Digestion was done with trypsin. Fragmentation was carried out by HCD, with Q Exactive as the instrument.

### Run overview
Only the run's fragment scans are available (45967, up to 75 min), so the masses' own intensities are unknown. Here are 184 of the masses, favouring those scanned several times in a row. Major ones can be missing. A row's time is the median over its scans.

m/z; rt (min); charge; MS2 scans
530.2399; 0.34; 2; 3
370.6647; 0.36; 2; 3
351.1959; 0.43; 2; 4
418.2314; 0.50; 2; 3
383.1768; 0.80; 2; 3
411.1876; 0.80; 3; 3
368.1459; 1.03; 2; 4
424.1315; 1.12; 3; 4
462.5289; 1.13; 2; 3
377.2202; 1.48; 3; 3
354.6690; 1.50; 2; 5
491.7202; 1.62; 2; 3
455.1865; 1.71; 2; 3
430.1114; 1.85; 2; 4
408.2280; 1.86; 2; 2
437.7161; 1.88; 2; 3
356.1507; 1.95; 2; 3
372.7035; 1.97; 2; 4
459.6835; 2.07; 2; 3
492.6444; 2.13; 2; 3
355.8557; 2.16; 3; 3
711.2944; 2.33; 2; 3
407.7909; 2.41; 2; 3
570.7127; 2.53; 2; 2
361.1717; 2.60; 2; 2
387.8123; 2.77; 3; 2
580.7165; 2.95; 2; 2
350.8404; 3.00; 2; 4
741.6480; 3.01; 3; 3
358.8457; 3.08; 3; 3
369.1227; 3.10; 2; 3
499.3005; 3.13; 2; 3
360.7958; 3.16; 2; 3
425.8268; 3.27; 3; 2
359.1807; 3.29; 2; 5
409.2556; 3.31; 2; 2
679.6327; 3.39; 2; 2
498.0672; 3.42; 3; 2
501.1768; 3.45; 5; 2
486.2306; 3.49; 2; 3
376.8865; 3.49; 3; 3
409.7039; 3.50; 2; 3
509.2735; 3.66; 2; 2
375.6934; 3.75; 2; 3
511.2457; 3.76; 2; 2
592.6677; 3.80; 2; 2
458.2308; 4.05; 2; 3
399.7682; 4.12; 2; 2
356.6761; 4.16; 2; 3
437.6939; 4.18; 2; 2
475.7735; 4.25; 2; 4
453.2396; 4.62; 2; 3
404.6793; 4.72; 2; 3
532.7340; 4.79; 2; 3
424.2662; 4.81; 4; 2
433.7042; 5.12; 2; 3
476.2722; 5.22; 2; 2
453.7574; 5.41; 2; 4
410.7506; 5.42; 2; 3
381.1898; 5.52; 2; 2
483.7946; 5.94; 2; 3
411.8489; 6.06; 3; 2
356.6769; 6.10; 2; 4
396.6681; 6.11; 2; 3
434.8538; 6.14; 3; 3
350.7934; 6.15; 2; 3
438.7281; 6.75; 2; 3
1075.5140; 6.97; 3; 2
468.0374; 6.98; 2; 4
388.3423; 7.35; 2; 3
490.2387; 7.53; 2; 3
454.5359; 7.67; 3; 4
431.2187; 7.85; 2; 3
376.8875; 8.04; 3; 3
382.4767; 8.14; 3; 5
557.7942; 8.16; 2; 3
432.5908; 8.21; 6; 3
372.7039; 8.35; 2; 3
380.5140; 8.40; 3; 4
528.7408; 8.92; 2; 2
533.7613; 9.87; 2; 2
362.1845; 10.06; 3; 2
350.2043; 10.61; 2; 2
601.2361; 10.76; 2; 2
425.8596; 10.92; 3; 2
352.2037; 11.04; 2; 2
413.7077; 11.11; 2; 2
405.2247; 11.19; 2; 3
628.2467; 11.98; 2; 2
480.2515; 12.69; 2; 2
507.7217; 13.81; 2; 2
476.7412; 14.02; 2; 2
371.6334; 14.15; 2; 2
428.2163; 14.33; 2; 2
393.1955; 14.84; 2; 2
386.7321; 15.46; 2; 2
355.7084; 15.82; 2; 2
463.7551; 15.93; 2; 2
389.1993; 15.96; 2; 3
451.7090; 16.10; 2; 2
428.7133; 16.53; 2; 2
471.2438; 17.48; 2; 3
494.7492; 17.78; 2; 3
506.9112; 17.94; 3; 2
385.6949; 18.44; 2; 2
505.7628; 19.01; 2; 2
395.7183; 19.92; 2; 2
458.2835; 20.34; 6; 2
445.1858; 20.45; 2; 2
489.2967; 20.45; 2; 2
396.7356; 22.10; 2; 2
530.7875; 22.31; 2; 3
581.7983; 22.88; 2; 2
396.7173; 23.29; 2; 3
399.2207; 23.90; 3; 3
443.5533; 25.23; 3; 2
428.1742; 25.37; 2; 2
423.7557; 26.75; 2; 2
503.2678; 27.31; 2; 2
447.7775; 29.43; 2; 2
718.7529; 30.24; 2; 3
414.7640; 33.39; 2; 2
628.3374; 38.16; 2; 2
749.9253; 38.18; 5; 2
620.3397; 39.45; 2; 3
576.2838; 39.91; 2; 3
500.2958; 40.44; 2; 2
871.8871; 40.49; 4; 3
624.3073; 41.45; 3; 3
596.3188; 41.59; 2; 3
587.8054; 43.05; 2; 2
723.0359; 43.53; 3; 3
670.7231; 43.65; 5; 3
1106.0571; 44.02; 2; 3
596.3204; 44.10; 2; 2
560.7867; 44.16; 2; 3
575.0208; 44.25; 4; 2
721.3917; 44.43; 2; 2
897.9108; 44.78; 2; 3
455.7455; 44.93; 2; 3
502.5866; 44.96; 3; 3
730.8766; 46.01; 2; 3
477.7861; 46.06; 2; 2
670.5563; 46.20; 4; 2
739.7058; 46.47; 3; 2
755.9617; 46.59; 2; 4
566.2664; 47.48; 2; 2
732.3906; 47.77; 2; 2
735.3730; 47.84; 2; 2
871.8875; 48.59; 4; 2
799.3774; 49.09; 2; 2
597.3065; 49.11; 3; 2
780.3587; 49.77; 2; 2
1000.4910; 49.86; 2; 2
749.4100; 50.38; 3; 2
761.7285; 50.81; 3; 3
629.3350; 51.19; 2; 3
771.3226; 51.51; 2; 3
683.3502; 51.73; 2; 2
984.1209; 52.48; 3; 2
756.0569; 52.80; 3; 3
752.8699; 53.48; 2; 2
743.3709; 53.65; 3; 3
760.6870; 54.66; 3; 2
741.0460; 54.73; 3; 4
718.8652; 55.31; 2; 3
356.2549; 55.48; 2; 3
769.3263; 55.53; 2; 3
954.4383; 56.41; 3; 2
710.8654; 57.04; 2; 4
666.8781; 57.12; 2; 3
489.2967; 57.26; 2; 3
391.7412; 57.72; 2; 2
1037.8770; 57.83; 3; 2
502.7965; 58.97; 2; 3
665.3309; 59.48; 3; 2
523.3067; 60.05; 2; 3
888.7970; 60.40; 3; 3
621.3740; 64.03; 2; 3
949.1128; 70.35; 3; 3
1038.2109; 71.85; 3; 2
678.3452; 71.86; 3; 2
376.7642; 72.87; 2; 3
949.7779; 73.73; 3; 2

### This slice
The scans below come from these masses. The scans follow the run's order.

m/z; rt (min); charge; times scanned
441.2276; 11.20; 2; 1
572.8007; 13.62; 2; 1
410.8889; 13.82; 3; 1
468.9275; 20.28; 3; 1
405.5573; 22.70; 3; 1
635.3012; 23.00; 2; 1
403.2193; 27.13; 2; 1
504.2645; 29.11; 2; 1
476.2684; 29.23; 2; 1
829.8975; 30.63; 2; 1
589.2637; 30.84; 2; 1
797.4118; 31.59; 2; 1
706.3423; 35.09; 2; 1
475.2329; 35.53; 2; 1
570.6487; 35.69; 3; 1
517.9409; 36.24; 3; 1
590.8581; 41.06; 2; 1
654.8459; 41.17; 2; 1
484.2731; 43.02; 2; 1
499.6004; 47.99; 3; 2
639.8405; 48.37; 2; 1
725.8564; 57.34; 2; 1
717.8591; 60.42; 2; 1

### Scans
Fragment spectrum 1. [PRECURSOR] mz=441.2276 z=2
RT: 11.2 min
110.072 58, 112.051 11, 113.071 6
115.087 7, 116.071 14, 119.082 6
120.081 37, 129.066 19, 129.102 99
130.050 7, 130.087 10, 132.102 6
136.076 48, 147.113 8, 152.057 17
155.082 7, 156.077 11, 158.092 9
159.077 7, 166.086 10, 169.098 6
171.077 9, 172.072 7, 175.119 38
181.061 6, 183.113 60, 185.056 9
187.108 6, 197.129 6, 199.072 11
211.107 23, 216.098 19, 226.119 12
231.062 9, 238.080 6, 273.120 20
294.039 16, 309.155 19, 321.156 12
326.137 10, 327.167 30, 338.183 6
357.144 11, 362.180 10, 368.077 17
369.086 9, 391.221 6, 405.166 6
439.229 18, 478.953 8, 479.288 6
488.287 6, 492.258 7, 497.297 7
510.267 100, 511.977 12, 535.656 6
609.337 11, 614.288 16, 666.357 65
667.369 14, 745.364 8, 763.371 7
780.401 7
Best hit: TNGVATYR
Certainty: 0.99
Fragment ions:
- y1, 175.119
- y2, 338.183
- y3, 439.229
- y4, 510.267
- y5, 609.337
- y6, 666.357
- y7, 780.401
- b2, 216.098
- b3, 273.120
- y1-17, 158.092
- y2-17, 321.156
- y4-18, 492.258
- y7-17, 763.371
- b2-17, 199.072
- imm Y, 136.076

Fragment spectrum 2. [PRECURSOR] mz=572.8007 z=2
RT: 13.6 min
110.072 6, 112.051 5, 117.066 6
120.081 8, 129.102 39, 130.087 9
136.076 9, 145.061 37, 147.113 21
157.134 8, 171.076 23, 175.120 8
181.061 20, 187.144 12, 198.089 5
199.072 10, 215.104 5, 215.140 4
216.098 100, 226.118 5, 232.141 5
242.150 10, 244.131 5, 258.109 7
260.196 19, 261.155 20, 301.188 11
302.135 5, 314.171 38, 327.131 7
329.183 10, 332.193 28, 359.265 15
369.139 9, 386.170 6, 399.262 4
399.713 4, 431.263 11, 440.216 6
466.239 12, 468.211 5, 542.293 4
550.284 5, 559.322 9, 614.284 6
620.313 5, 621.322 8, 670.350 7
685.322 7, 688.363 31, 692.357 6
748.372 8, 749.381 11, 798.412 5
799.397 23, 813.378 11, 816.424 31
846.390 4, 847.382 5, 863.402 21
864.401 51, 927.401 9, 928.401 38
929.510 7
Best hit: SGALQEQVANK
Certainty: 0.99
Fragment ions:
- y1, 147.113
- y2, 261.155
- y3, 332.193
- y4, 431.263
- y5, 559.322
- y6, 688.363
- y7, 816.424
- y8, 929.510
- b2, 145.061
- b3, 216.098
- b4, 329.183
- y1-18, 129.102
- y1-17, 130.087
- y2-17, 244.131
- y5-17, 542.293
- y6-18, 670.350
- y7-18, 798.412
- y7-17, 799.397
- y7-18^2, 399.713
- b3-18, 198.089
- b5-17, 440.216
- a2, 117.066
- a4, 301.188
- int LQ, 242.150
- int QE, 258.109
- int QEQ, 386.170

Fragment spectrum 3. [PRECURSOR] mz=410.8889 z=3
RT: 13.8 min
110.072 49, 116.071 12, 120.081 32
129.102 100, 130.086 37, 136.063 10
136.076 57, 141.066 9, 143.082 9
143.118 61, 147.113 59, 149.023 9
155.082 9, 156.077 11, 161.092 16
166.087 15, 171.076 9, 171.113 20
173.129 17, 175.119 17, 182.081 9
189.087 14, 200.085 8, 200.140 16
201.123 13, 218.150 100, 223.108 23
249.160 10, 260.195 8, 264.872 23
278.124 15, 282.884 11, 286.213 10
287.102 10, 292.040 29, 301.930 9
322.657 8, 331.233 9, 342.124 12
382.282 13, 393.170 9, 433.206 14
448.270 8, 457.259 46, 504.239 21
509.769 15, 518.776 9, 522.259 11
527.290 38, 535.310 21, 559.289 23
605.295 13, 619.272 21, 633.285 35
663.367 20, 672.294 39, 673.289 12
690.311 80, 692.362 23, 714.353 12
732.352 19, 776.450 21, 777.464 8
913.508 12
Best hit: LGM[Oxidation]HLQSSTLK
Certainty: 0.99
Fragment ions:
- y1, 147.113
- y2, 260.195
- y5, 535.310
- y6, 663.367
- y7, 776.450
- y8, 913.508
- y8^2, 457.259
- y10^2, 559.289
- b2, 171.113
- y1-18, 129.102
- y1-17, 130.086
- y9-17^2, 522.259
- y10-64^2, 527.290
- a2, 143.118
- int GM[Oxidation]H, 342.124
- imm H, 110.072

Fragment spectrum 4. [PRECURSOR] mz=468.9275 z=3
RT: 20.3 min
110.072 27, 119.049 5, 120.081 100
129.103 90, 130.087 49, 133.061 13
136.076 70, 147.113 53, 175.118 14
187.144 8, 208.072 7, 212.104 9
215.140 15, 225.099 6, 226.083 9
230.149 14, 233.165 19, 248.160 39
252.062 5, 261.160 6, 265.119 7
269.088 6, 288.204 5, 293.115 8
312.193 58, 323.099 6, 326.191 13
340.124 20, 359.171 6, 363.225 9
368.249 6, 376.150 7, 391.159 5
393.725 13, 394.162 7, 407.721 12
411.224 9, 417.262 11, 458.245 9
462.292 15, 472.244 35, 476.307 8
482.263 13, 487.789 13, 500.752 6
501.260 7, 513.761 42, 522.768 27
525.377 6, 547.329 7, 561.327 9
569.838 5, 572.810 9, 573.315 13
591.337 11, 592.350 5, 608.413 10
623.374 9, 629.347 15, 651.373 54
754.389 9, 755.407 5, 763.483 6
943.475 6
Best hit: FLRPHYETLTK
Certainty: 0.99
Fragment ions:
- y1, 147.113
- y2, 248.160
- y4, 462.292
- y5, 591.337
- y9^2, 572.810
- y10^2, 629.347
- b2, 261.160
- b3, 417.262
- b5, 651.373
- b5^2, 326.191
- b6^2, 407.721
- b7, 943.475
- b7^2, 472.244
- b8^2, 522.768
- y1-18, 129.103
- y1-17, 130.087
- y2-18, 230.149
- b8-18^2, 513.761
- a2, 233.165
- a5, 623.374
- int TL-28, 187.144
- int TL, 215.140
- int YE-28, 265.119
- int YE, 293.115
- int YET-18, 376.150
- int YET, 394.162
- imm H, 110.072
- imm F, 120.081
- imm Y, 136.076

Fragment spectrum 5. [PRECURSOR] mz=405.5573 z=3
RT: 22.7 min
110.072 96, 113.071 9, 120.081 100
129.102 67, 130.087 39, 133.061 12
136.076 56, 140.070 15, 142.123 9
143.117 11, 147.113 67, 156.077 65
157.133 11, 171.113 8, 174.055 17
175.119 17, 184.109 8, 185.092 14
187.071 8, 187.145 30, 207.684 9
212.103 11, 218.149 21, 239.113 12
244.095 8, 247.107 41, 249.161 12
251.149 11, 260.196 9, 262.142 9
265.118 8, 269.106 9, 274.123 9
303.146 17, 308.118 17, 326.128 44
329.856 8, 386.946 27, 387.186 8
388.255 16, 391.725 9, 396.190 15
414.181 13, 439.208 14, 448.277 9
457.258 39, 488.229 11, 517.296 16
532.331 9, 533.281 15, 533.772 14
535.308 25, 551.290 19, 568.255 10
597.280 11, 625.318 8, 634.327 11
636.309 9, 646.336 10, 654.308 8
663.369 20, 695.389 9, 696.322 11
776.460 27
Against scan 3, this peptide measures about 15.99 Da lighter. Recurring here: that scan's b2, y1, y2, y5, y6 and y8^2. Moved by the same mass, divided by the ion's charge: scan 3's y10^2 to 551.290.
Best hit: LGMHLQSSTLK
Certainty: 0.99
Fragment ions:
- y1, 147.113
- y2, 260.196
- y4, 448.277
- y5, 535.308
- y6, 663.369
- y8^2, 457.258
- y10^2, 551.290
- b2, 171.113
- b4, 439.208
- y1-18, 129.102
- y1-17, 130.087
- y5-18, 517.296
- y6-17, 646.336
- a2, 143.117
- int GMH, 326.128
- imm H, 110.072

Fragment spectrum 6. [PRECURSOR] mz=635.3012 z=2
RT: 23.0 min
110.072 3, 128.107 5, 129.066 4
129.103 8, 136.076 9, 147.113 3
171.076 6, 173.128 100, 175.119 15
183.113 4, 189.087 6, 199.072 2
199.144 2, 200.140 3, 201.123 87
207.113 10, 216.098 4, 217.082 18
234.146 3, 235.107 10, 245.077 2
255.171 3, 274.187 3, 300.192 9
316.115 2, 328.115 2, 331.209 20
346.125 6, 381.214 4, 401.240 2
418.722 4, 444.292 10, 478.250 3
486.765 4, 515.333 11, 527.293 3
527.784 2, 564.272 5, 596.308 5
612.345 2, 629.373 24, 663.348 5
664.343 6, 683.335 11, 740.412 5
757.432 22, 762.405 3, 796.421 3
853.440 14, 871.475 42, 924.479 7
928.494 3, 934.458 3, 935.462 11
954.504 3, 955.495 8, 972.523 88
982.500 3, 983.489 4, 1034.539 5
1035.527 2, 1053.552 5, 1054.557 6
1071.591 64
Best hit: TDEAGLSSQFSK
Certainty: 0.90
Fragment ions:
- y1, 147.113
- y2, 234.146
- y3, 381.214
- y5, 596.308
- y6, 683.335
- y7, 796.421
- y8, 853.440
- y9, 924.479
- b2, 217.082
- b3, 346.125
- y1-18, 129.103
- b2-18, 199.072
- b3-18, 328.115
- a2, 189.087

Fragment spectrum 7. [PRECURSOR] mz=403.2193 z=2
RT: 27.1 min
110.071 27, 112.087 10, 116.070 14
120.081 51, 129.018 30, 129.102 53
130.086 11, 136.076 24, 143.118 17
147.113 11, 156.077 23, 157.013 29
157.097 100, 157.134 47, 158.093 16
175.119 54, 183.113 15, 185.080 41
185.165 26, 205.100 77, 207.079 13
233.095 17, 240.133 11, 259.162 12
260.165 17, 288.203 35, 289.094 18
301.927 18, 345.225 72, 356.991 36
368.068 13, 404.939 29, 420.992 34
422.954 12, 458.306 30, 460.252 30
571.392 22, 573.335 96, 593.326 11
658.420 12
Best hit: TMLDGIR
Certainty: 0.90
Fragment ions:
- y1, 175.119
- y2, 288.203
- y3, 345.225
- y4, 460.252
- y5, 573.335
- b2, 233.095
- y1-17, 158.093
- a2, 205.100
- imm R-17, 112.087

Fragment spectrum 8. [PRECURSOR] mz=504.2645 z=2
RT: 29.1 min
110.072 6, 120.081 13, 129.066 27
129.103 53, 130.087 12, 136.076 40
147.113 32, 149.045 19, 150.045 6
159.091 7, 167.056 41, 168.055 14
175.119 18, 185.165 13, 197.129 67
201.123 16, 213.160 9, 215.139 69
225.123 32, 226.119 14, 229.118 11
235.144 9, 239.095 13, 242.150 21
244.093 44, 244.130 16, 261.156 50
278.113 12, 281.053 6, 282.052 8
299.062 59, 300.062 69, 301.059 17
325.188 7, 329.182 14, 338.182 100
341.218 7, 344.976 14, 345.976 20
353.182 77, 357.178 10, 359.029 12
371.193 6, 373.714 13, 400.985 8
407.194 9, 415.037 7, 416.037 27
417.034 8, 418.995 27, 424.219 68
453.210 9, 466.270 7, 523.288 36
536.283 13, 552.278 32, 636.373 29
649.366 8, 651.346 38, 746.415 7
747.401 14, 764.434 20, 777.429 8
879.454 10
Best hit: GADLVVDYR
Certainty: 0.99
Fragment ions:
- y1, 175.119
- y2, 338.182
- y3, 453.210
- y4, 552.278
- y5, 651.346
- y6, 764.434
- y7, 879.454
- b2, 129.066
- b3, 244.093
- b4, 357.178
- y6-18, 746.415
- y6-17, 747.401
- y6-18^2, 373.714
- a4, 329.182
- imm Y, 136.076

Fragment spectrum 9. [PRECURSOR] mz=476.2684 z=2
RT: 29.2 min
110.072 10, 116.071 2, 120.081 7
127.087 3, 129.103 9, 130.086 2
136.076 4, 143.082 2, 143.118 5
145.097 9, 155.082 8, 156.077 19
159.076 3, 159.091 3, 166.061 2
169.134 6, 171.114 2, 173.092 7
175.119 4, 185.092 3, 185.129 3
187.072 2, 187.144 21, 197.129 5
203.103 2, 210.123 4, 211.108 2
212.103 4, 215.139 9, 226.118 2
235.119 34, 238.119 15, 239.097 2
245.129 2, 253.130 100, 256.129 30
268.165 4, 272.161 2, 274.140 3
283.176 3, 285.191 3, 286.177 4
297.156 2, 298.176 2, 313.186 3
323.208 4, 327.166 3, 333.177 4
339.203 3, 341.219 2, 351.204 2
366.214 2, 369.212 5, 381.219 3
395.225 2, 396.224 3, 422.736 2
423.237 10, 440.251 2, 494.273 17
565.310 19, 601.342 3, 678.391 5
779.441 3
Best hit: ATTLAAGLPH
Certainty: 0.99
Fragment ions:
- y1, 156.077
- y2, 253.130
- y3, 366.214
- y4, 423.237
- y5, 494.273
- y6, 565.310
- y7, 678.391
- y8, 779.441
- b2, 173.092
- b3, 274.140
- y2-18, 235.119
- y8-18^2, 381.219
- b2-18, 155.082
- b3-18, 256.129
- b4-18, 369.212
- b5-18, 440.251
- a2, 145.097
- int AA, 143.082
- int GL-28, 143.118
- int GL, 171.114
- int TT-18, 185.092
- int LA, 185.129
- int TL-28, 187.144
- int TL-18, 197.129
- int TT, 203.103
- int TL, 215.139
- int GLP, 268.165
- int TLA, 286.177
- int LAAG, 313.186
- int AGLP, 339.203
- imm H, 110.072

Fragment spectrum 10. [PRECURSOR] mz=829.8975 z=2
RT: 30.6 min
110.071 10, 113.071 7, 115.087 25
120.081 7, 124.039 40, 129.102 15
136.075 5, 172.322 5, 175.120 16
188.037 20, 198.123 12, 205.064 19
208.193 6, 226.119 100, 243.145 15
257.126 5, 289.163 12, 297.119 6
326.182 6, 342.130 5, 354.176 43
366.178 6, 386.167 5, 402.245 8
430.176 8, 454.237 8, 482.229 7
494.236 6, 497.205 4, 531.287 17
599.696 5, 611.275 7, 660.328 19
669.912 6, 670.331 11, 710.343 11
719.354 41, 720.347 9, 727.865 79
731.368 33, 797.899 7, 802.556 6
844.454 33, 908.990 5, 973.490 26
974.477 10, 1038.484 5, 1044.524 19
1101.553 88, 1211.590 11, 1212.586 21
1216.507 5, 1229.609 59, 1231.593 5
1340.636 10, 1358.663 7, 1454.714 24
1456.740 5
Best hit: GM[Oxidation]PQQGAELAEELNR
Certainty: 0.99
Fragment ions:
- y1, 175.120
- y2, 289.163
- y3, 402.245
- y4, 531.287
- y5, 660.328
- y6, 731.368
- y7, 844.454
- y8, 973.490
- y9, 1044.524
- y10, 1101.553
- y11, 1229.609
- y13, 1454.714
- y13^2, 727.865
- b2, 205.064
- b4, 430.176
- y11-18, 1211.590
- y11-17, 1212.586
- y12-17, 1340.636
- y12-18^2, 670.331
- y13-17^2, 719.354
- b4-64, 366.178
- b5-64, 494.236
- p-64^2, 797.899
- int PQ-28, 198.123
- int PQ, 226.119
- int QQ, 257.126
- int PQQ, 354.176
- int QGAE, 386.167
- int PQQGAE, 611.275

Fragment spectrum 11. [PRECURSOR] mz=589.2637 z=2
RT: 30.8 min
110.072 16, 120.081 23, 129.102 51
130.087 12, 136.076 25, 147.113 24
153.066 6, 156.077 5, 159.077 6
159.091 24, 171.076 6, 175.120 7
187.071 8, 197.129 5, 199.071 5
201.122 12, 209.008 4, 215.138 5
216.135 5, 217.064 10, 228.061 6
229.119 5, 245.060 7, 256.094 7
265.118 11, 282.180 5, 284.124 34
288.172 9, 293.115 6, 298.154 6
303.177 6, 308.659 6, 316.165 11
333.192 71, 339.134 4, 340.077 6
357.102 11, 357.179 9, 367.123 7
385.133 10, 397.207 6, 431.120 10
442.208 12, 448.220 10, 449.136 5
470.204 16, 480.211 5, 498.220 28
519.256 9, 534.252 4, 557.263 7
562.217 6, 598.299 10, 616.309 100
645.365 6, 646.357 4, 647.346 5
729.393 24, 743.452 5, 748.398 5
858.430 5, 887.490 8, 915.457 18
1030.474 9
Best hit: M[Oxidation]N[Deamidated]GELPADWK
Certainty: 0.99
Fragment ions:
- y1, 147.113
- y2, 333.192
- y3, 448.220
- y4, 519.256
- y5, 616.309
- y5^2, 308.659
- y6, 729.393
- y7, 858.430
- y8, 915.457
- b4, 449.136
- b5, 562.217
- y1-18, 129.102
- y1-17, 130.087
- y2-17, 316.165
- y5-18, 598.299
- b2-64, 199.071
- b2-18, 245.060
- b3-64, 256.094
- b4-64, 385.133
- b4-18, 431.120
- b5-64, 498.220
- p-64^2, 557.263
- int GE-28, 159.077
- int GE, 187.071
- int LPA, 282.180
- int PAD, 284.124
- int GELP, 397.207
- int PADW, 470.204
- imm W, 159.091

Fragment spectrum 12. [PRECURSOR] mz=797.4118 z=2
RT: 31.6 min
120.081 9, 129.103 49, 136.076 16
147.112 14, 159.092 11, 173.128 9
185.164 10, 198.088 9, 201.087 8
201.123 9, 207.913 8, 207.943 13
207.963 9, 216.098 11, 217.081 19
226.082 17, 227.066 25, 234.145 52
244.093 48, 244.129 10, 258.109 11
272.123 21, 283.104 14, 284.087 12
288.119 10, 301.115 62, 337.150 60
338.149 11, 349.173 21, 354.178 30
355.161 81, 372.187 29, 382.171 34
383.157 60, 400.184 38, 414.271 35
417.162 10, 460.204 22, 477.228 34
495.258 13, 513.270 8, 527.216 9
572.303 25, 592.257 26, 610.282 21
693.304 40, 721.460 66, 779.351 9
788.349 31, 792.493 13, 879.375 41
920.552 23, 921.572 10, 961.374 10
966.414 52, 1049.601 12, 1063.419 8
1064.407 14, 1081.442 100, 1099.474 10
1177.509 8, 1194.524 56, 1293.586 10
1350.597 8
Best hit: TDAEQEGAAPPLPAVK
Certainty: 0.90
Fragment ions:
- y1, 147.112
- y4, 414.271
- y7, 721.460
- y8, 792.493
- y10, 920.552
- y11, 1049.601
- b2, 217.081
- b3, 288.119
- b4, 417.162
- y1-18, 129.103

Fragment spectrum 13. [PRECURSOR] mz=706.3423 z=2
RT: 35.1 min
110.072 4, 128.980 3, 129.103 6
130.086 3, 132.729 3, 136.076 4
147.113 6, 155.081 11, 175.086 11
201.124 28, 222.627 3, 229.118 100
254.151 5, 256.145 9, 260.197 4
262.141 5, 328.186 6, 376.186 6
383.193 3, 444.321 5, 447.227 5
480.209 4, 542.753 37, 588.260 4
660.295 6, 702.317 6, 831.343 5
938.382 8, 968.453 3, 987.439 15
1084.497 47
Best hit: VEVPGVENYYDK
Certainty: 0.99
Fragment ions:
- y1, 147.113
- y2, 262.141
- y4, 588.260
- y5, 702.317
- y6, 831.343
- y8, 987.439
- y9, 1084.497
- y9^2, 542.753
- b2, 229.118
- b3, 328.186
- y1-18, 129.103
- y1-17, 130.086
- a2, 201.124
- int PG, 155.081
- int VPG, 254.151
- int EVPG, 383.193
- int PGVENY, 660.295
- imm Y, 136.076

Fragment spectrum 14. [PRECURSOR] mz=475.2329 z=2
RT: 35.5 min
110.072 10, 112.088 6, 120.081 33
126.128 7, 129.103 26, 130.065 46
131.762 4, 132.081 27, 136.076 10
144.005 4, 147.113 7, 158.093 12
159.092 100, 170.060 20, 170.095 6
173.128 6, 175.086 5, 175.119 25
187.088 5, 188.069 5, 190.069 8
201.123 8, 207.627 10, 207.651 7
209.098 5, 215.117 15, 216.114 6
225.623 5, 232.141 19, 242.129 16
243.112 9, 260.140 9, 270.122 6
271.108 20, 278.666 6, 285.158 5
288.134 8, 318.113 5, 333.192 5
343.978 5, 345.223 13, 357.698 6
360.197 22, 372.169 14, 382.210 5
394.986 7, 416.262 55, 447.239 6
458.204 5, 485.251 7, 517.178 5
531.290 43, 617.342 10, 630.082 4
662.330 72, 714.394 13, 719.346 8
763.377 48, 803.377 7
Best hit: WTMDALGR
Certainty: 0.99
Fragment ions:
- y1, 175.119
- y2, 232.141
- y3, 345.223
- y4, 416.262
- y5, 531.290
- y6, 662.330
- y7, 763.377
- b2, 288.134
- y1-17, 158.093
- y2-17, 215.117
- b2-18, 270.122
- a2, 260.140
- int MDA, 318.113
- imm R-17, 112.088
- imm W, 159.092

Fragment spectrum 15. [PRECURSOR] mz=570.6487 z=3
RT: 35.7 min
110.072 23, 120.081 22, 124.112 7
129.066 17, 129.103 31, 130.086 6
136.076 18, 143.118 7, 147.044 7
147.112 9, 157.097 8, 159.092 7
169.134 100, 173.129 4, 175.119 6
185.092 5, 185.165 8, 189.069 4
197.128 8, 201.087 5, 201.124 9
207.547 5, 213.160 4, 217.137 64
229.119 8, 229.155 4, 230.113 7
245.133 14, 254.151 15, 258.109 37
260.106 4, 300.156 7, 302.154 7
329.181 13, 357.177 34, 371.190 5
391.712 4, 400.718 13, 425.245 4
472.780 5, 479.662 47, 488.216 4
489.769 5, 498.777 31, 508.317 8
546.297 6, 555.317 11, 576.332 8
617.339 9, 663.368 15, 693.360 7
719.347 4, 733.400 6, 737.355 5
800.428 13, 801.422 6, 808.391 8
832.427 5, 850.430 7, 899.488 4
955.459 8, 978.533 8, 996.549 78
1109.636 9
Best hit: LMGAEVIPVHSGSATLK
Certainty: 0.99
Fragment ions:
- y1, 147.112
- y6, 576.332
- y7, 663.368
- y8, 800.428
- y8^2, 400.718
- y9, 899.488
- y10, 996.549
- y10^2, 498.777
- y11, 1109.636
- y11^2, 555.317
- y15^2, 733.400
- b2, 245.133
- b3, 302.154
- y1-18, 129.103
- y1-17, 130.086
- y8-18^2, 391.712
- y10-18, 978.533
- y10-18^2, 489.769
- a2, 217.137
- int GAE, 258.109
- int MGA, 260.106
- int AEV, 300.156
- int GAEV, 357.177
- imm H, 110.072

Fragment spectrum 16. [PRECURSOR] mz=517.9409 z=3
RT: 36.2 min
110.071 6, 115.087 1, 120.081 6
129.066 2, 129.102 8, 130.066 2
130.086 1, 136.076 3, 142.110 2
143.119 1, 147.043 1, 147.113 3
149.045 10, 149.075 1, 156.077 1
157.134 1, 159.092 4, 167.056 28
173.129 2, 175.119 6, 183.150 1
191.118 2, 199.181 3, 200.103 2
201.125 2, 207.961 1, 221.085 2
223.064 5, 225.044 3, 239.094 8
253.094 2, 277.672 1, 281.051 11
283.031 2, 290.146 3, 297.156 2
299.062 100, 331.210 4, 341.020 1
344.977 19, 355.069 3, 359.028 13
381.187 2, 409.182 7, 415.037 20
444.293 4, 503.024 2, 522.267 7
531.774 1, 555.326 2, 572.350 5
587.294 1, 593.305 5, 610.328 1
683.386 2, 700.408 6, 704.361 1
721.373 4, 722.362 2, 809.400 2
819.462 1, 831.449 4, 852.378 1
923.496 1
Best hit: HDGVIAQMQQLGVR
Certainty: 0.99
Fragment ions:
- y1, 175.119
- y3, 331.210
- y4, 444.293
- y5, 572.350
- y6, 700.408
- y7, 831.449
- b2, 253.094
- b4, 409.182
- b5, 522.267
- b6, 593.305
- b6^2, 297.156
- b7, 721.373
- y5-17, 555.326
- y6-17, 683.386
- a4, 381.187
- imm H, 110.071

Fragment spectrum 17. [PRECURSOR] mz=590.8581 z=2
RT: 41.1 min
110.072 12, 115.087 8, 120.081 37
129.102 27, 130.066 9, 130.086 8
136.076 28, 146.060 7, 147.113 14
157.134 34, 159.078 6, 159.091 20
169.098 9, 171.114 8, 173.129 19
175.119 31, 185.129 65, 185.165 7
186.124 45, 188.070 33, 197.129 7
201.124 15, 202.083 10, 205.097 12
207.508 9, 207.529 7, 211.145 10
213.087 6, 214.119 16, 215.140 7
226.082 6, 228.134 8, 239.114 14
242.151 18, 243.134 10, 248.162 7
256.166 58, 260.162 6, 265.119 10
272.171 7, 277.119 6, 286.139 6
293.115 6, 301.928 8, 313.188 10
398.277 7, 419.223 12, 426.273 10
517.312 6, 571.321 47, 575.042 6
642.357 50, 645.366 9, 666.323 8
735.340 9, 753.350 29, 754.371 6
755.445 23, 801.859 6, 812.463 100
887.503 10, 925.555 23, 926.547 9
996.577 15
Best hit: LAALGLAPAVER
Certainty: 0.99
Fragment ions:
- y1, 175.119
- y5, 571.321
- y6, 642.357
- y7, 755.445
- y8, 812.463
- y9, 925.555
- y10, 996.577
- b2, 185.129
- b3, 256.166
- b5, 426.273
- a2, 157.134
- a5, 398.277
- int AP, 169.098
- int LG, 171.114
- int ALG, 242.151
- int AALG, 313.188

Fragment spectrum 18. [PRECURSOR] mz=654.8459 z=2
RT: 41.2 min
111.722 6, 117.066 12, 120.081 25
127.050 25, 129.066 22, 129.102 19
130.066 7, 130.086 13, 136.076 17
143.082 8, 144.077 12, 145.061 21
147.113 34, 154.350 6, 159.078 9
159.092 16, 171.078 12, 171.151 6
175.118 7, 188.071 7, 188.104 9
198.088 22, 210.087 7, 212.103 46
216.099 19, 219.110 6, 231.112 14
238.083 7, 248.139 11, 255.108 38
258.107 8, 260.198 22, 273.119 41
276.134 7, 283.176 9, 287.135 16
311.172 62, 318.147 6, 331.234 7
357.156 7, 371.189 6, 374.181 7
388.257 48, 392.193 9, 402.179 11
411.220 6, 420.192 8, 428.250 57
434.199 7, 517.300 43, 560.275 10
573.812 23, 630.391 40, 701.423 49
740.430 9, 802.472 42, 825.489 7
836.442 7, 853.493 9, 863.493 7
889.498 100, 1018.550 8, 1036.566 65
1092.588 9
Best hit: GSQFSTALEGALK
Certainty: 0.99
Fragment ions:
- y1, 147.113
- y2, 260.198
- y3, 331.234
- y4, 388.257
- y5, 517.300
- y6, 630.391
- y7, 701.423
- y8, 802.472
- y9, 889.498
- y10, 1036.566
- b2, 145.061
- b3, 273.119
- b4, 420.192
- y1-18, 129.102
- y1-17, 130.086
- y10-18, 1018.550
- y11-18^2, 573.812
- b2-18, 127.050
- b3-18, 255.108
- b4-18, 402.179
- a2, 117.066
- a4, 392.193
- int GA, 129.066
- int SQ-28, 188.104
- int SQ-18, 198.088
- int SQ, 216.099
- int QF-28, 248.139
- int EGA, 258.107
- int QF, 276.134
- imm F, 120.081

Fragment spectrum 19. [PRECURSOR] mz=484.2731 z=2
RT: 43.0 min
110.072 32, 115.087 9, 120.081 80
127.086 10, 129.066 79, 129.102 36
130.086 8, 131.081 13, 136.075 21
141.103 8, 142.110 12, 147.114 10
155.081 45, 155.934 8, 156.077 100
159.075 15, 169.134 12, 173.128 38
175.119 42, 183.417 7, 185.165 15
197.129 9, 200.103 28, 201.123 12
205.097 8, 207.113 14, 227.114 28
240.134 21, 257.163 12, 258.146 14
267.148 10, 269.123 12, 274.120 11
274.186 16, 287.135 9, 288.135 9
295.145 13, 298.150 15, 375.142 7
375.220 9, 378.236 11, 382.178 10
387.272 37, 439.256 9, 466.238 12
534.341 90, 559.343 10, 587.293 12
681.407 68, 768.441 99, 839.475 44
Best hit: GAASFFIVR
Certainty: 0.99
Fragment ions:
- y1, 175.119
- y2, 274.186
- y3, 387.272
- y4, 534.341
- y5, 681.407
- y6, 768.441
- y7, 839.475
- b2, 129.066
- b3, 200.103
- b4, 287.135
- y2-17, 257.163
- b4-18, 269.123
- int AS-28, 131.081
- int AS, 159.075
- int FF-28, 267.148
- int FF, 295.145
- int SFF, 382.178
- imm F, 120.081

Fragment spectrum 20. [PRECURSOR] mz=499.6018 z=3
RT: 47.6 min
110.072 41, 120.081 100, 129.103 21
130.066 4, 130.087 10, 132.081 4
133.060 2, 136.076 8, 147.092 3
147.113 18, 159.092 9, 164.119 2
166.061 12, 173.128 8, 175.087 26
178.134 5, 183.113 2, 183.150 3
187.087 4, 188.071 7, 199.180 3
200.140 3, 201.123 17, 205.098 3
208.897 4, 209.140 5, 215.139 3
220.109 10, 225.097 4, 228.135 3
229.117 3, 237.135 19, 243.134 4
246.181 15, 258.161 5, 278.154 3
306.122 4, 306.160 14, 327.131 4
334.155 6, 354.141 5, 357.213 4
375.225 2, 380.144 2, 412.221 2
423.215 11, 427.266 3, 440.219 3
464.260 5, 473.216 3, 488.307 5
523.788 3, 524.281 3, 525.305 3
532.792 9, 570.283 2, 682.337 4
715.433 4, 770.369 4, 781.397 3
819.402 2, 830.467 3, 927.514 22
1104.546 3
Best hit: FWVHPDNLLEVK
Certainty: 0.99
Fragment ions:
- y1, 147.113
- y2, 246.181
- y3, 375.225
- y4, 488.307
- y6, 715.433
- y7, 830.467
- y8, 927.514
- y8^2, 464.260
- y9^2, 532.792
- b2, 334.155
- b4, 570.283
- y1-18, 129.103
- y1-17, 130.087
- y3-18, 357.213
- y9-18^2, 523.788
- y9-17^2, 524.281
- a2, 306.160
- int NL-28, 200.140
- int EV-28, 201.123
- int VH-28, 209.140
- int LE-28, 215.139
- int NL, 228.135
- int EV, 229.117
- int VH, 237.135
- int LE, 243.134
- int PDN, 327.131
- int WVH, 423.215
- int PDNLLE, 682.337
- imm H, 110.072
- imm F, 120.081
- imm W, 159.092

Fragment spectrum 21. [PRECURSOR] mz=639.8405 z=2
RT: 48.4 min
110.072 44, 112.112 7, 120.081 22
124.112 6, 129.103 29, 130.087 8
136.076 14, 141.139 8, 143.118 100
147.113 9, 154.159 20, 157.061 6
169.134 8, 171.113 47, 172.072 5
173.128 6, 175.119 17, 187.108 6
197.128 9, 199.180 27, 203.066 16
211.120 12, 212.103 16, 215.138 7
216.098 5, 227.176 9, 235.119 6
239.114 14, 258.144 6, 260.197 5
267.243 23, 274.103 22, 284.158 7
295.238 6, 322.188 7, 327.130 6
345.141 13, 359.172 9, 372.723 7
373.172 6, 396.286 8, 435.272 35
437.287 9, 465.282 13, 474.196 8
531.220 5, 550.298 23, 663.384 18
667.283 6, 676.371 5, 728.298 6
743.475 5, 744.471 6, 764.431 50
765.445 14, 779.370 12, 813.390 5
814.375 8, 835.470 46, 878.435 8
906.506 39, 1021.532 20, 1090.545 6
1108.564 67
Best hit: AVSDAATLDLFR
Certainty: 0.99
Fragment ions:
- y1, 175.119
- y2, 322.188
- y3, 435.272
- y4, 550.298
- y5, 663.384
- y6, 764.431
- y7, 835.470
- y8, 906.506
- y9, 1021.532
- y10, 1108.564
- b2, 171.113
- b3, 258.144
- b4, 373.172
- y10-18, 1090.545
- a2, 143.118
- int VS, 187.108
- int TL-18, 197.128
- int SD, 203.066
- int TL, 215.138
- int SDA, 274.103
- int SDAA, 345.141
- imm F, 120.081

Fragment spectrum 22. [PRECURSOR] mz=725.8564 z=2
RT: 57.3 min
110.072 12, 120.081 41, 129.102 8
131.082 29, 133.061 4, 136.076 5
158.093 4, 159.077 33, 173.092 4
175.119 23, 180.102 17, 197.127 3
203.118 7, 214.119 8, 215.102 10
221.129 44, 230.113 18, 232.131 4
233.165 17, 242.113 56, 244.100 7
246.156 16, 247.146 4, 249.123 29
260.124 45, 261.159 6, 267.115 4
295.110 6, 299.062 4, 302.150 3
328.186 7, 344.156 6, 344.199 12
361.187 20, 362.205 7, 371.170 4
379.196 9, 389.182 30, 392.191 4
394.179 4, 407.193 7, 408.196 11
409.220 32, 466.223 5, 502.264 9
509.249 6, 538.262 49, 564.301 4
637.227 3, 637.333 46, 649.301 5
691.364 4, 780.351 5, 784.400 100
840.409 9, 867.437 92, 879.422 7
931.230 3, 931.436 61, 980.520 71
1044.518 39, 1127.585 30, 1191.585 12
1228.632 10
Best hit: SATFLM[Oxidation]FVEYAR
Certainty: 0.99
Fragment ions:
- y1, 175.119
- y2, 246.156
- y3, 409.220
- y4, 538.262
- y5, 637.333
- y6, 784.400
- y7, 931.436
- y7^2, 466.223
- y8, 1044.518
- y9, 1191.585
- b2, 159.077
- b3, 260.124
- b4, 407.193
- y1-17, 158.093
- y3-17, 392.191
- y7-64, 867.437
- y8-64, 980.520
- y9-64, 1127.585
- y10-64, 1228.632
- b3-18, 242.113
- b4-18, 389.182
- b5-18, 502.264
- b6-18, 649.301
- a2, 131.082
- a3, 232.131
- a4, 379.196
- int AT, 173.092
- int TF-28, 221.129
- int FL-28, 233.165
- int FV, 247.146
- int TF, 249.123
- int FL, 261.159
- int M[Oxidation]F-28, 267.115
- int M[Oxidation]F, 295.110
- int TFL-18, 344.199
- int TFL, 362.205
- int M[Oxidation]FV, 394.179
- int FLM[Oxidation], 408.196
- imm F, 120.081
- imm Y, 136.076

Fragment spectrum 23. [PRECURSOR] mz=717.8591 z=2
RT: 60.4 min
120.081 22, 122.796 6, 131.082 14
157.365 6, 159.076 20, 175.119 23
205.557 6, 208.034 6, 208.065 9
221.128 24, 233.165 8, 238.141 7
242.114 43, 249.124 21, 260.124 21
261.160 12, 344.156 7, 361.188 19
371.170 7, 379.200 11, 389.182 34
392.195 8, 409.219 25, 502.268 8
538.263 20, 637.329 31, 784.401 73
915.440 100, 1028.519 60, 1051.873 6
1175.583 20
Compared with scan 22, this peptide measures about 15.99 Da lighter. Recurring here: that scan's b2, b3, y1, y3, y4, y5 and y6. Moved by the same mass: that scan's y7 to 915.440, y8 to 1028.519, y9 to 1175.583.
Best hit: SATFLMFVEYAR
Certainty: 0.99
Fragment ions:
- y1, 175.119
- y3, 409.219
- y4, 538.263
- y5, 637.329
- y6, 784.401
- y7, 915.440
- y8, 1028.519
- y9, 1175.583
- b2, 159.076
- b3, 260.124
- y3-17, 392.195
- b3-18, 242.114
- b4-18, 389.182
- b5-18, 502.268
- a2, 131.082
- int TF-28, 221.128
- int FL-28, 233.165
- int TF, 249.124
- int FL, 261.160
- imm F, 120.081

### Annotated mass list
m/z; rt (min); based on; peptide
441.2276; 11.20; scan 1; TNGVATYR
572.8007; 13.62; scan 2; SGALQEQVANK
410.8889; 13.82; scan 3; LGM[Oxidation]HLQSSTLK
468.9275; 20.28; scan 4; FLRPHYETLTK
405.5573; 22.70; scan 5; LGMHLQSSTLK
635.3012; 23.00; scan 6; TDEAGLSSQFSK
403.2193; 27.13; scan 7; TMLDGIR
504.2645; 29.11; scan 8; GADLVVDYR
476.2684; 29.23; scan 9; ATTLAAGLPH
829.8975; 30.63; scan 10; GM[Oxidation]PQQGAELAEELNR
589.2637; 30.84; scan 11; M[Oxidation]N[Deamidated]GELPADWK
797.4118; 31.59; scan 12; TDAEQEGAAPPLPAVK
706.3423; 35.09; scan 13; VEVPGVENYYDK
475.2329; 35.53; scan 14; WTMDALGR
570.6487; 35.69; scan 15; LMGAEVIPVHSGSATLK
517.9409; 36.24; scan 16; HDGVIAQMQQLGVR
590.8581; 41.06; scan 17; LAALGLAPAVER
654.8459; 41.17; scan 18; GSQFSTALEGALK
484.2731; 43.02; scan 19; GAASFFIVR
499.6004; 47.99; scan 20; FWVHPDNLLEVK
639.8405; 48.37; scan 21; AVSDAATLDLFR
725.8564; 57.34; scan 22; SATFLM[Oxidation]FVEYAR
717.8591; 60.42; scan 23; SATFLMFVEYAR